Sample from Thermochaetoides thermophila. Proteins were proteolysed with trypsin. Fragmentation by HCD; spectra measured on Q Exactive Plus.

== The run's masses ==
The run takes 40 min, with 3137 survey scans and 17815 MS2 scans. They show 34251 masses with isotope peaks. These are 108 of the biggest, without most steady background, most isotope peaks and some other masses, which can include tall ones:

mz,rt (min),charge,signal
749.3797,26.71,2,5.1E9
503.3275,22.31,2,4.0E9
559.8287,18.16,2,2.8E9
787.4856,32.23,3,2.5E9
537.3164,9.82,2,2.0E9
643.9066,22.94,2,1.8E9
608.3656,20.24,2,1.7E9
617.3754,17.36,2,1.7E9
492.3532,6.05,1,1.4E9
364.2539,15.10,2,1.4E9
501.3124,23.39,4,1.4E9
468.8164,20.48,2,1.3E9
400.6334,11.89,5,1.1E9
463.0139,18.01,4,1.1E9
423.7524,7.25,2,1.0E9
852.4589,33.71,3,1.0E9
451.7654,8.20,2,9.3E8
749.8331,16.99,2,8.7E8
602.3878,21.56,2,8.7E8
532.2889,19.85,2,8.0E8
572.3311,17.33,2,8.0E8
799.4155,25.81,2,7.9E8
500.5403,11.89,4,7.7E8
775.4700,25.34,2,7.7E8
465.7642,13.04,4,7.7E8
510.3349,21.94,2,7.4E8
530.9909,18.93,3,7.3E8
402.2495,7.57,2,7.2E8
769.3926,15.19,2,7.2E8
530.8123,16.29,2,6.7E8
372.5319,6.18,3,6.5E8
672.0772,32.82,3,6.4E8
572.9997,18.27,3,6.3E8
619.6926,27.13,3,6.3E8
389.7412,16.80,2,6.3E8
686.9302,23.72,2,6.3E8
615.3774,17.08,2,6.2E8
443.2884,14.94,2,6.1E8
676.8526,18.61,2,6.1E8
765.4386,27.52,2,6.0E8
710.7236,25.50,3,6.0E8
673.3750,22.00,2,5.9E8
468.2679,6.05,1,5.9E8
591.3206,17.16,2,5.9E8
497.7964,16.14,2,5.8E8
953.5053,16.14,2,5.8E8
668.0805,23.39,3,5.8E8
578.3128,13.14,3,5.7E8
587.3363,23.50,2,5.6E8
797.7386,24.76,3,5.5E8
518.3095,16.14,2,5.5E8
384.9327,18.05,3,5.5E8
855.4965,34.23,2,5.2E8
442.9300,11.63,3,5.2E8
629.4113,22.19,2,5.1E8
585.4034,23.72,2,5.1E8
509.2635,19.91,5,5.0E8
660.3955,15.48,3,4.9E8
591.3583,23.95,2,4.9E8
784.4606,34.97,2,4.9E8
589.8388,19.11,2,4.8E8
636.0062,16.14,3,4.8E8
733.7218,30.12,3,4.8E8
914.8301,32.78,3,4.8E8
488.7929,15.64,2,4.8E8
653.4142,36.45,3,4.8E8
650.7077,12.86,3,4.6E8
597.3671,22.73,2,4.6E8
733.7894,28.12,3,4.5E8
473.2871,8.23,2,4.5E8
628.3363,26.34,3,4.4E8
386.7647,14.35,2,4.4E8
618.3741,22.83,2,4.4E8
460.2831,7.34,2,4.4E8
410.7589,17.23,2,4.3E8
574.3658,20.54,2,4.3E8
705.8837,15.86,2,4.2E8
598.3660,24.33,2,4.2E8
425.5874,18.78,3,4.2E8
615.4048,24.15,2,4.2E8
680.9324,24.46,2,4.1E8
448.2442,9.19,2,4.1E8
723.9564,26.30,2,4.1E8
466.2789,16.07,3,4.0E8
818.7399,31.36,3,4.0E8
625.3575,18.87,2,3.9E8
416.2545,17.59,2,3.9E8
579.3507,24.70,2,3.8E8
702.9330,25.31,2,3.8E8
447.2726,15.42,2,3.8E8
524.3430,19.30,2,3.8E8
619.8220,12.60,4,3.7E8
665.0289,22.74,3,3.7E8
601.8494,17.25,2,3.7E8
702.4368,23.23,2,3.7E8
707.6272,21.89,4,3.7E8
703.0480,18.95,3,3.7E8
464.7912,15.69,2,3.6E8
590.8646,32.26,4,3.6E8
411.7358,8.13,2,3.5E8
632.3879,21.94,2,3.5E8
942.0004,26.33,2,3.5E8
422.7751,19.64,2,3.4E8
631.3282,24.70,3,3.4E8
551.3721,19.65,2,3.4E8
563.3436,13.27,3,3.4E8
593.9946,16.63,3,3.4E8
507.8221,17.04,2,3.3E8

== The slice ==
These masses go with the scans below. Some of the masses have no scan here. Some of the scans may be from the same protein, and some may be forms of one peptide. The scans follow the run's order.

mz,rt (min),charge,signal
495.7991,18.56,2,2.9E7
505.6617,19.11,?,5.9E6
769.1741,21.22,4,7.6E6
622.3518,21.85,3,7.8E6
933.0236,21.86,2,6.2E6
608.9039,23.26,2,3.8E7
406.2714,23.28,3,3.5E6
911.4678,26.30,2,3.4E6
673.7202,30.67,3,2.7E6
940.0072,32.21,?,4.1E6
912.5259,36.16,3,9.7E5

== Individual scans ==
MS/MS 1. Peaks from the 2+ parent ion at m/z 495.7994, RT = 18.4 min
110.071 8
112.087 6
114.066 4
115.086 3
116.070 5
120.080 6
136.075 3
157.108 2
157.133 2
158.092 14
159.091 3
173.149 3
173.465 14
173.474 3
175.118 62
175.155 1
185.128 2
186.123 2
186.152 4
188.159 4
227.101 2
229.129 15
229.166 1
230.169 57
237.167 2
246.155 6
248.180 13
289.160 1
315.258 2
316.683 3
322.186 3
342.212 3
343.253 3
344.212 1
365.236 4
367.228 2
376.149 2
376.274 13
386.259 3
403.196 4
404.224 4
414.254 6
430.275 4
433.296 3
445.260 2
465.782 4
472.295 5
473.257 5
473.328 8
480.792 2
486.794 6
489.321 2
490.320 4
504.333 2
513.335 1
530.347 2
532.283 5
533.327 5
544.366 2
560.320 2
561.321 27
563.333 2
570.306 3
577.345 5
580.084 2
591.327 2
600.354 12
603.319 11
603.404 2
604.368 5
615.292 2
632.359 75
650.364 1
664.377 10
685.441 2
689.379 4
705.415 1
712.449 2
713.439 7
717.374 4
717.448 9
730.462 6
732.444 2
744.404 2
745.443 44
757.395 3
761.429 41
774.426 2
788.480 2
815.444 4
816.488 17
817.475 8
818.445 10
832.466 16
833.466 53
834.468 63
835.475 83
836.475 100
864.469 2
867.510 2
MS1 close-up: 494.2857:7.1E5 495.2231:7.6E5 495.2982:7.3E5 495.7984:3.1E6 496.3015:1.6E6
Candidate sequences:
#1 (+229.16)-PSFAIAR - 80%
Peak labels: [(112.087, "immonium R-NH3"), (120.080, "immonium F"), (157.108, "y1-H2O+"), (158.092, "y1-NH3+"), (175.118, "y1+"), (229.129, "y2-NH3+"), (230.169, "whole tag"), (246.155, "y2+"), (342.212, "y3-NH3+"), (386.259, "a2+"), (414.254, "b2+"), (430.275, "y4+"), (486.794, "p-H2O++"), (533.327, "a3+"), (560.320, "y5-NH3+"), (561.321, "b3+"), (577.345, "y5+"), (604.368, "a4+"), (632.359, "b4+"), (664.377, "y6+"), (717.448, "a5+"), (745.443, "b5+"), (788.480, "a6+"), (816.488, "b6+")]

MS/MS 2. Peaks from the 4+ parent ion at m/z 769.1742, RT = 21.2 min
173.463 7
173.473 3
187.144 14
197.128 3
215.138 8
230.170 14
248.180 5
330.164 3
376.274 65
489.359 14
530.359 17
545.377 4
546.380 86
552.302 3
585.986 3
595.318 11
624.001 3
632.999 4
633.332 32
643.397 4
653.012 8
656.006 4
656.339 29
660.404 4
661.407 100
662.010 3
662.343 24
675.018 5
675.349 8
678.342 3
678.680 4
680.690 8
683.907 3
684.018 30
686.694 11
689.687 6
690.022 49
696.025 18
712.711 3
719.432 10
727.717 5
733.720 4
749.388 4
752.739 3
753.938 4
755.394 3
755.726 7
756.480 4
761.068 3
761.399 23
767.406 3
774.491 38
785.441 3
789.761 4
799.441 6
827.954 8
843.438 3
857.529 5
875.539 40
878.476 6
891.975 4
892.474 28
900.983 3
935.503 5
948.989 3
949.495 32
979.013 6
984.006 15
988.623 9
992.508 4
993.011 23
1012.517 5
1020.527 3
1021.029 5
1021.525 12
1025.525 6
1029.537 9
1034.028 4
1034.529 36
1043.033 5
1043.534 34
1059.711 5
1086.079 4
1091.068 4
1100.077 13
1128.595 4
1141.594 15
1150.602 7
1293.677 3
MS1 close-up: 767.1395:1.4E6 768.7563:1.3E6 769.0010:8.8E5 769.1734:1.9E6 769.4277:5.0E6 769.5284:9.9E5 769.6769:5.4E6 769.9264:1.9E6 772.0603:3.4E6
Candidate sequences:
#1 (+229.16)-K(+229.16)K(+229.16)DC(+57.02)FAC(+57.02)GENSTLTLDGIK(+229.16) - 99%
Peak labels: [(187.144, "internal TL-CO"), (197.128, "internal TL-H2O"), (215.138, "internal TL"), (230.170, "whole tag"), (330.164, "internal TLD"), (376.274, "y1+"), (489.359, "y2+"), (530.359, "b3++"), (546.380, "y3+"), (552.302, "b8+++"), (595.318, "b9+++"), (633.332, "b10+++"), (643.397, "y4-H2O+"), (661.407, "y4+"), (662.343, "b11+++"), (683.907, "b5++"), (696.025, "b12+++"), (719.432, "b6++"), (733.720, "b13+++"), (756.480, "y5-H2O+"), (767.406, "b14+++"), (774.491, "y5+"), (799.441, "b7++"), (827.954, "b8++"), (843.438, "b16+++"), (857.529, "y6-H2O+"), (875.539, "y6+"), (892.474, "b9++"), (949.495, "b10++"), (984.006, "b11-H2O++"), (988.623, "y7+"), (993.011, "b11++"), (1034.529, "b12-H2O++"), (1043.534, "b12++"), (1059.711, "b3+"), (1091.068, "b13-H2O++"), (1100.077, "b13++"), (1141.594, "b14-H2O++"), (1150.602, "b14++")]

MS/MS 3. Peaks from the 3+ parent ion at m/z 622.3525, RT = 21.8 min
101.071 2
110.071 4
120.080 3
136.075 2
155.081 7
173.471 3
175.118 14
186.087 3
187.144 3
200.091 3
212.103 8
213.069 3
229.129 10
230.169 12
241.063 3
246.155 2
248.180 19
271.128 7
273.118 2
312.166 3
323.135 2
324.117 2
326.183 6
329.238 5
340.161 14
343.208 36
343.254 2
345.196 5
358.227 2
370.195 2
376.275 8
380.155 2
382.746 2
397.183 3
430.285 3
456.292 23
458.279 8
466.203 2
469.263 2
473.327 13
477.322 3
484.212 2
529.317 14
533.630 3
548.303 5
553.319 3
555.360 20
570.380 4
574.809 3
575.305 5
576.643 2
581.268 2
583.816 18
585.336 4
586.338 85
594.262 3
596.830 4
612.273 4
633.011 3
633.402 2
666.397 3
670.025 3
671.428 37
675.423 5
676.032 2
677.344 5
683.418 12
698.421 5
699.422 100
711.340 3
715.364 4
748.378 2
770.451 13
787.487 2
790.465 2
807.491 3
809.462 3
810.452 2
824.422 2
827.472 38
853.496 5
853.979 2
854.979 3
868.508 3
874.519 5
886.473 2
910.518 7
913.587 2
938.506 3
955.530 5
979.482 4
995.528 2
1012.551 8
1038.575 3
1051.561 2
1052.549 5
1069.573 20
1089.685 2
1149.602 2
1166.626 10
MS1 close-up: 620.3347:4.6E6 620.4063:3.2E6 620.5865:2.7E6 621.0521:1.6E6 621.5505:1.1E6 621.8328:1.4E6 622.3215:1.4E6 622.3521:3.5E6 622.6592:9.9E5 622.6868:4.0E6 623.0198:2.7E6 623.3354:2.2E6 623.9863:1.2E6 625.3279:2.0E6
Candidate sequences:
#1 (+229.16)-DLAGLPGGQGSQVLPAR - 99%
Peak labels: [(101.071, "immonium Q"), (155.081, "internal PG"), (175.118, "y1+"), (186.087, "internal GQ"), (212.103, "internal PGG"), (229.129, "y2-NH3+"), (230.169, "whole tag"), (246.155, "y2+"), (273.118, "internal QGS"), (326.183, "y3-NH3+"), (340.161, "internal PGGQ"), (343.208, "y3+"), (345.196, "b1+"), (397.183, "internal PGGQG"), (430.285, "a2+"), (456.292, "y4+"), (458.279, "b2+"), (469.263, "y9-H2O++"), (484.212, "internal PGGQGS"), (529.317, "b3+"), (555.360, "y5+"), (574.809, "y12-H2O++"), (575.305, "y12-NH3++"), (583.816, "y12++"), (586.338, "b4+"), (666.397, "y6-NH3+"), (671.428, "a5+"), (683.418, "y6+"), (699.422, "b5+"), (770.451, "y7+"), (809.462, "y8-H2O+"), (810.452, "y8-NH3+"), (827.472, "y8+"), (853.496, "b7+"), (910.518, "b8+"), (938.506, "y9-NH3+"), (955.530, "y9+"), (995.528, "y10-NH3+"), (1012.551, "y10+"), (1038.575, "b9+"), (1051.561, "y11-H2O+"), (1052.549, "y11-NH3+"), (1069.573, "y11+"), (1149.602, "y12-NH3+"), (1166.626, "y12+")]

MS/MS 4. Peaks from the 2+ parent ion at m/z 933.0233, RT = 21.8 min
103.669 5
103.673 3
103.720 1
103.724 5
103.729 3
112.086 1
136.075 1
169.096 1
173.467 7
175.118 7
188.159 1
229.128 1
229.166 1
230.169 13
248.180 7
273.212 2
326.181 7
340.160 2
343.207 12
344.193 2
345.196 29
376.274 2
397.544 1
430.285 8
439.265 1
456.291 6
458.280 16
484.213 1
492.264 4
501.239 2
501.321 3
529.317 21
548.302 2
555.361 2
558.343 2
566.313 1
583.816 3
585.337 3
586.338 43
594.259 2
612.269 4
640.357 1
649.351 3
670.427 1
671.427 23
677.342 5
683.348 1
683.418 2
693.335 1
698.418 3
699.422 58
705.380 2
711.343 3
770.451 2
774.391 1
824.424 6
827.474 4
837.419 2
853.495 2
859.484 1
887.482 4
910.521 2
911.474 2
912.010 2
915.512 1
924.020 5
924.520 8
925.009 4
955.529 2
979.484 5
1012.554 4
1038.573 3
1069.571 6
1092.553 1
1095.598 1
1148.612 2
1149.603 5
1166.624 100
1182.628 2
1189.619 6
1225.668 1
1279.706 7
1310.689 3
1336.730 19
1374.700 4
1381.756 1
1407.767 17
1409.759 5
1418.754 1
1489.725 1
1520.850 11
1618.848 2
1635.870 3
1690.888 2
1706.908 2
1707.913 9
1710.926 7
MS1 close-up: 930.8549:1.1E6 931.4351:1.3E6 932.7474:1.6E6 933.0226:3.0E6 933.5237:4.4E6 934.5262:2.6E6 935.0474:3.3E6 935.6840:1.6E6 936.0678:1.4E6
The same neutral mass as scan 3, in a different charge state and at about the same time. Shared peaks include scan 3's y6+, y7+, y8+, y9+, y10+, y11+, y12+ and y12++.
Candidate sequences:
#1 (+229.16)-DLAGLPGGQGSQVLPAR - 99%
Peak labels: [(112.086, "immonium R-NH3"), (169.096, "internal PA"), (175.118, "y1+"), (229.128, "y2-NH3+"), (230.169, "whole tag"), (326.181, "y3-NH3+"), (340.160, "internal PGGQ"), (343.207, "y3+"), (345.196, "b1+"), (430.285, "a2+"), (439.265, "y4-NH3+"), (456.291, "y4+"), (458.280, "b2+"), (484.213, "internal PGGQGS"), (501.321, "a3+"), (529.317, "b3+"), (555.361, "y5+"), (558.343, "a4+"), (583.816, "y12++"), (586.338, "b4+"), (640.357, "y13++"), (671.427, "a5+"), (683.418, "y6+"), (699.422, "b5+"), (770.451, "y7+"), (827.474, "y8+"), (853.495, "b7+"), (910.521, "b8+"), (924.020, "p-H2O++"), (924.520, "p-H2O++ M+1"), (955.529, "y9+"), (1012.554, "y10+"), (1038.573, "b9+"), (1069.571, "y11+"), (1095.598, "b10+"), (1148.612, "y12-H2O+"), (1149.603, "y12-NH3+"), (1166.624, "y12+"), (1182.628, "b11+"), (1279.706, "y13+"), (1310.689, "b12+"), (1336.730, "y14+"), (1381.756, "a13+"), (1407.767, "y15+"), (1409.759, "b13+"), (1520.850, "y16+")]
Probably mixed in: (+229.16)-FDGQPLPTYTGPTSR, charge 2, m/z 933.48; its peaks: b2+ 492.264, b4+ 677.342, b5+ 774.391, b6+ 887.482, y9+ 979.484, y11+ 1189.619, y13+ 1374.700, y14+ 1489.725

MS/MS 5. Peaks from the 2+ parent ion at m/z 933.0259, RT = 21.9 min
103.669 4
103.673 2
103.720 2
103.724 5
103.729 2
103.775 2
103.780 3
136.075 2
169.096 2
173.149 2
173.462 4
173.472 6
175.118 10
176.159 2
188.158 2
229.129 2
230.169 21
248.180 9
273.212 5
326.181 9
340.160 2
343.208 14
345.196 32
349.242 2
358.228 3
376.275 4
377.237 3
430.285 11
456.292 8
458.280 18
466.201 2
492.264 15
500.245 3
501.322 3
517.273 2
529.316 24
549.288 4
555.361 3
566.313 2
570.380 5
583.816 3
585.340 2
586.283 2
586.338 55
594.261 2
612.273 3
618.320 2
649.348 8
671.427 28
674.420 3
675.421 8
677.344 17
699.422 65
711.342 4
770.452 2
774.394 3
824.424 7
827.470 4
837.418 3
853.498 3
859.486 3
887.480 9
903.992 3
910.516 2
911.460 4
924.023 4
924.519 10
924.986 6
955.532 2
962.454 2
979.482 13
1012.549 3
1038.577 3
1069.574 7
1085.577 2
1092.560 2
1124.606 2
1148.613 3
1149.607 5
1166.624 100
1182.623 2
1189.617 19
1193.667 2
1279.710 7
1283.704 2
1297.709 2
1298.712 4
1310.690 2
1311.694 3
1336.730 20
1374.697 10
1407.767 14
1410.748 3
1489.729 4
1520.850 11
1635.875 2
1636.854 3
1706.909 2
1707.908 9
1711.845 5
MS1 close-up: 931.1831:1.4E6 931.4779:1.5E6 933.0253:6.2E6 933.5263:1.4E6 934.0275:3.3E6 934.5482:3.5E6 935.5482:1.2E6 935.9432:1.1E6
Same neutral mass as scan 3, in a different charge state and at about the same time. Shared peaks include that scan's y5+, y7+, y8+, y9+, y10+, y11+, y12+ and y12++.
Candidate sequences:
#1 (+229.16)-DLAGLPGGQGSQVLPAR - 99%
Peak labels: [(169.096, "internal PA"), (175.118, "y1+"), (229.129, "y2-NH3+"), (230.169, "whole tag"), (326.181, "y3-NH3+"), (340.160, "internal PGGQ"), (343.208, "y3+"), (345.196, "b1+"), (430.285, "a2+"), (456.292, "y4+"), (458.280, "b2+"), (501.322, "a3+"), (529.316, "b3+"), (555.361, "y5+"), (583.816, "y12++"), (586.338, "b4+"), (671.427, "a5+"), (699.422, "b5+"), (770.452, "y7+"), (827.470, "y8+"), (853.498, "b7+"), (910.516, "b8+"), (924.023, "p-H2O++"), (924.519, "p-NH3++"), (955.532, "y9+"), (1012.549, "y10+"), (1038.577, "b9+"), (1069.574, "y11+"), (1148.613, "y12-H2O+"), (1149.607, "y12-NH3+"), (1166.624, "y12+"), (1182.623, "b11+"), (1279.710, "y13+"), (1310.690, "b12+"), (1311.694, "b12+ M+1"), (1336.730, "y14+"), (1407.767, "y15+"), (1520.850, "y16+")]
Probably mixed in: (+229.16)-FDGQPLPTYTGPTSR, charge 2, m/z 933.48; its peaks: b2+ 492.264, y5+ 517.273, b3+ 549.288, y6+ 618.320, b4+ 677.344, b5+ 774.394, b6+ 887.480, y9+ 979.482, b8+ 1085.577, y10+ 1092.560, y11+ 1189.617, y13+ 1374.697, y14+ 1489.729

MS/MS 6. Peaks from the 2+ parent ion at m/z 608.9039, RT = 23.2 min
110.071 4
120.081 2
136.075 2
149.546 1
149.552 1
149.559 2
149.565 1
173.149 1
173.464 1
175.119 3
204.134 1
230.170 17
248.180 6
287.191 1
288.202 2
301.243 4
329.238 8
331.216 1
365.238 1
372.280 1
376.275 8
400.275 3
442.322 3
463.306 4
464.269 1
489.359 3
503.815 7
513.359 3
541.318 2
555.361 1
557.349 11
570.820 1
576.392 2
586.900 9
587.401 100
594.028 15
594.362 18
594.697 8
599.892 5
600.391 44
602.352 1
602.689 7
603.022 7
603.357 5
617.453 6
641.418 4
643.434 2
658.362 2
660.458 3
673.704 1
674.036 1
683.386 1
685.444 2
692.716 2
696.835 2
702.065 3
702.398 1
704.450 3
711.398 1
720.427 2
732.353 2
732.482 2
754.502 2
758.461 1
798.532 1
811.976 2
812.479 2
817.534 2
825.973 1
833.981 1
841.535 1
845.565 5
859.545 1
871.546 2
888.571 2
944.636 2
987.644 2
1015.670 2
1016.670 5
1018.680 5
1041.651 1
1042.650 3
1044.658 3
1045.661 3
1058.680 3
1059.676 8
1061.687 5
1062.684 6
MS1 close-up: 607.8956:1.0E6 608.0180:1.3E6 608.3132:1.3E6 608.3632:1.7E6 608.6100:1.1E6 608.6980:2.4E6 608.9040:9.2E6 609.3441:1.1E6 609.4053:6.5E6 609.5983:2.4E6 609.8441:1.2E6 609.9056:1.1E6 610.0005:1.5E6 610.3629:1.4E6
Candidate sequences:
#1 (+229.16)-GLLQISK(+229.16) - 98%
Peak labels: [(230.170, "whole tag"), (287.191, "b1+"), (372.280, "a2+"), (376.275, "y1+"), (400.275, "b2+"), (463.306, "y2+"), (513.359, "b3+"), (576.392, "y3+"), (600.391, "p-NH3++"), (641.418, "b4+"), (704.450, "y4+"), (754.502, "b5+"), (817.534, "y5+"), (841.535, "b6+")]

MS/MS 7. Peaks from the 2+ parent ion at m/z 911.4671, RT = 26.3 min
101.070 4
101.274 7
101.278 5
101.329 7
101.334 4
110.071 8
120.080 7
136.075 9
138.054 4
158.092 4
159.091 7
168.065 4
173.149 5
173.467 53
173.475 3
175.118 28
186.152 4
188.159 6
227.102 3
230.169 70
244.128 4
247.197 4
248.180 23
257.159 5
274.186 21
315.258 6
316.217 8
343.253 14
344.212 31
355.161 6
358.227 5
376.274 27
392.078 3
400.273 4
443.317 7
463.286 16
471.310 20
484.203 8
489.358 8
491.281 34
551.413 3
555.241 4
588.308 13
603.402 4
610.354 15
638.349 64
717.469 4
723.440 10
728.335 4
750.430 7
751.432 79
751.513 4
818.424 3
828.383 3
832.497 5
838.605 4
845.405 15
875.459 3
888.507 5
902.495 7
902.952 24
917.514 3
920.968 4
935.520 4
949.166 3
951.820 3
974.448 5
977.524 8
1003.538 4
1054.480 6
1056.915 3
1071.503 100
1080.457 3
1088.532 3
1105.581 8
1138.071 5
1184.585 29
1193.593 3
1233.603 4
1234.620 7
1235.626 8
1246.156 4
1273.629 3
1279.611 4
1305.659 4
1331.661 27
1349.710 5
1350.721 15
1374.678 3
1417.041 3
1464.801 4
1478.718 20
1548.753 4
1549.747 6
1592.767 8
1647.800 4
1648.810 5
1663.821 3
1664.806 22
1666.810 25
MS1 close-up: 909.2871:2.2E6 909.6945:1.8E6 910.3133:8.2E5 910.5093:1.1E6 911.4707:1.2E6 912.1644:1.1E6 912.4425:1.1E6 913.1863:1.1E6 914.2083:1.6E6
Candidate sequences:
#1 (+229.16)-NFFLPEQEANEVR - 99%
Peak labels: [(101.070, "immonium Q"), (120.080, "immonium F"), (158.092, "y1-NH3+"), (175.118, "y1+"), (227.102, "internal PE"), (230.169, "whole tag"), (257.159, "y2-NH3+"), (274.186, "y2+"), (316.217, "a1+"), (344.212, "b1+"), (355.161, "internal PEQ"), (463.286, "a2+"), (484.203, "internal PEQE"), (491.281, "b2+"), (555.241, "internal PEQEA"), (588.308, "y5+"), (610.354, "a3+"), (638.349, "b3+"), (723.440, "a4+"), (751.432, "b4+"), (828.383, "y7-NH3+"), (845.405, "y7+"), (902.952, "p-NH3++"), (974.448, "y8+"), (977.524, "b6+"), (1054.480, "y9-NH3+"), (1071.503, "y9+"), (1105.581, "b7+"), (1184.585, "y10+"), (1234.620, "b8+"), (1235.626, "b8+ M+1"), (1305.659, "b9+"), (1331.661, "y11+"), (1478.718, "y12+"), (1548.753, "b11+"), (1549.747, "b11+ M+1"), (1647.800, "b12+"), (1648.810, "b12+ M+1")]

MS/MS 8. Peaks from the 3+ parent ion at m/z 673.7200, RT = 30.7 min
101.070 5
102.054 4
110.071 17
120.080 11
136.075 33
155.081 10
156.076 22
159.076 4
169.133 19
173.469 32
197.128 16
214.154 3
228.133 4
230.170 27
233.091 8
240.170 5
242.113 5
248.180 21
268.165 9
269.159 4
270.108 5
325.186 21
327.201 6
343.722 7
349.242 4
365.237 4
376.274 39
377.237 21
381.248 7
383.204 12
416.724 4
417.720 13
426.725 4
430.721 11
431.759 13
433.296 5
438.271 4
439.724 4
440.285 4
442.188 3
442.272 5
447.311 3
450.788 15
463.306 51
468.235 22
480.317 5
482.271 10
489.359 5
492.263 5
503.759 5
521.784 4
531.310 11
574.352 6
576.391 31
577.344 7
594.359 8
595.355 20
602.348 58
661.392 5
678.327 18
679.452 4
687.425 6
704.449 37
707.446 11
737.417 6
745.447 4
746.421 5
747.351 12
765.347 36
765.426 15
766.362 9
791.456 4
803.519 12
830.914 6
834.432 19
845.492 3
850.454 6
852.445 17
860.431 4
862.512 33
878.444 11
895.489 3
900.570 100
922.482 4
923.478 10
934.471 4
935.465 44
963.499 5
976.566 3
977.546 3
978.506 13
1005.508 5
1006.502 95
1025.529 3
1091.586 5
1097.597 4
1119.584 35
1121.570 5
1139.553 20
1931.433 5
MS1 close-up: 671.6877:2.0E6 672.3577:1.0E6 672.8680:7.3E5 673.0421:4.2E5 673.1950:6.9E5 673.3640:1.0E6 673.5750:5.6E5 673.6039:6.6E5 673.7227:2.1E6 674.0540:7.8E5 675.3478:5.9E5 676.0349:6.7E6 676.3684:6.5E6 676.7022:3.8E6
Candidate sequences:
#1 (+229.16)-FN(+0.98)ADSIGAIPVQLSK(+229.16) - 99%
Peak labels: [(101.070, "immonium Q"), (120.080, "immonium F"), (169.133, "internal PV-CO"), (197.128, "internal PV"), (228.133, "internal VQ"), (230.170, "whole tag"), (325.186, "internal PVQ"), (343.722, "y4-H2O++"), (349.242, "a1+"), (376.274, "y1+"), (377.237, "b1+"), (381.248, "internal AIPV"), (438.271, "internal IPVQ"), (442.272, "y6-NH3++"), (450.788, "y6++"), (463.306, "y2+"), (492.263, "b2+"), (576.391, "y3+"), (678.327, "b4+"), (687.425, "y4-NH3+"), (704.449, "y4+"), (747.351, "b5-H2O+"), (803.519, "y5+"), (860.431, "b6-H2O+"), (878.444, "b6+"), (900.570, "y6+"), (935.465, "b7+"), (978.506, "a8+"), (1006.502, "b8+"), (1091.586, "a9+"), (1119.584, "b9+")]

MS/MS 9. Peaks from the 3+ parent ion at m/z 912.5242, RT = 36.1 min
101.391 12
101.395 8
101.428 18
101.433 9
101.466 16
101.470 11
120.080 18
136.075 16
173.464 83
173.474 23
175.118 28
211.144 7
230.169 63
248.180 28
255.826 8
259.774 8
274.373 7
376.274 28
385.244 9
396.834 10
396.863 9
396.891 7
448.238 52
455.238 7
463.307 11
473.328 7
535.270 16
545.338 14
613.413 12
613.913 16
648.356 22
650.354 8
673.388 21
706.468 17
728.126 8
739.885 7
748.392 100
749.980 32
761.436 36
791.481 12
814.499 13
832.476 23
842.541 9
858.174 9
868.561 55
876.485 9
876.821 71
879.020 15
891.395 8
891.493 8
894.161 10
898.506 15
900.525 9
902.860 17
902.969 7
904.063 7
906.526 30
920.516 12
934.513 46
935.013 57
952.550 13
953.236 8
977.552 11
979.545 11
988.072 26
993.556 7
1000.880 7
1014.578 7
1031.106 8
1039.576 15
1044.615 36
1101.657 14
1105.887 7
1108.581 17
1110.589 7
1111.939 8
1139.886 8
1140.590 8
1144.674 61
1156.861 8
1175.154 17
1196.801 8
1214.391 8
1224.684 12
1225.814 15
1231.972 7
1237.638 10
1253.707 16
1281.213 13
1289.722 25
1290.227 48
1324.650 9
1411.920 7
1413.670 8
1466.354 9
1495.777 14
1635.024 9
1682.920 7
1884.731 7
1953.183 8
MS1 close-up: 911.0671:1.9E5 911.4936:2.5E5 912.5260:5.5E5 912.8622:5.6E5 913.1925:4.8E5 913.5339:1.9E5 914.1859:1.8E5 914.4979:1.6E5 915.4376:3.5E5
Candidate sequences:
#1 (+229.16)-W(+31.99)SILAFEESSVK(+229.16)PIISAVLR - 90%
Peak labels: [(120.080, "immonium F"), (175.118, "y1+"), (230.169, "whole tag"), (385.244, "internal SILA"), (448.238, "b1+"), (535.270, "b2+"), (545.338, "y5+"), (613.413, "y9++"), (613.913, "y9++ M+1"), (648.356, "b3+"), (706.468, "y11++"), (749.980, "y12++"), (761.436, "b4+"), (814.499, "y13++"), (832.476, "b5+"), (868.561, "y8+"), (879.020, "y14++"), (906.526, "p-H2O+++"), (934.513, "b12++"), (935.013, "b12++ M+1"), (952.550, "y15++"), (979.545, "b6+"), (988.072, "y16++"), (1039.576, "b14++"), (1044.615, "y17++"), (1108.581, "b7+"), (1144.674, "y19++"), (1175.154, "b17++"), (1224.684, "b18++"), (1225.814, "y9+"), (1237.638, "b8+"), (1324.650, "b9+"), (1411.920, "y11+")]

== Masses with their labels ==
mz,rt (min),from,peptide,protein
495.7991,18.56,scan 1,(+229.16)-PSFAIAR (uncertain),-
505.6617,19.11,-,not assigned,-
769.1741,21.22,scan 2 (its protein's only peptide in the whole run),(+229.16)-K(+229.16)K(+229.16)DC(+57.02)FAC(+57.02)GENSTLTLDGIK(+229.16),uba4 (rests on one peptide)
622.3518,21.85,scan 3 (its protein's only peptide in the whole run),(+229.16)-DLAGLPGGQGSQVLPAR,BHLH domain-containing protein (G0SA14) (rests on one peptide)
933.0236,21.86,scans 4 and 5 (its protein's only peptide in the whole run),(+229.16)-DLAGLPGGQGSQVLPAR,BHLH domain-containing protein (G0SA14) (rests on one peptide)
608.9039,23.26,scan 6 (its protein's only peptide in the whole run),(+229.16)-GLLQISK(+229.16),Protein kinase domain-containing protein (G0SAN2) (rests on one peptide)
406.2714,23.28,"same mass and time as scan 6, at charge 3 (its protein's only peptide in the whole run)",(+229.16)-GLLQISK(+229.16),Protein kinase domain-containing protein (G0SAN2) (rests on one peptide)
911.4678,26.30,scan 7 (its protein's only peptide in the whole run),(+229.16)-NFFLPEQEANEVR,Transcriptional regulatory protein RXT2 N-terminal domain-containing protein (G0SA35) (rests on one peptide)
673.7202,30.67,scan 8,(+229.16)-FN(+0.98)ADSIGAIPVQLSK(+229.16),Ribosome recycling factor domain-containing protein (G0SCI5)
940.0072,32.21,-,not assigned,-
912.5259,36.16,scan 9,(+229.16)-W(+31.99)SILAFEESSVK(+229.16)PIISAVLR,Ribosome recycling factor domain-containing protein (G0SCI5)

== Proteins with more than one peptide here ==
- Scans 8 and 9: 2 peptides of Ribosome recycling factor domain-containing protein (CTHT_0057350, G0SCI5, Chaetomium thermophilum). These scans cover residues 132-146 and 168-187 of its 292 residues.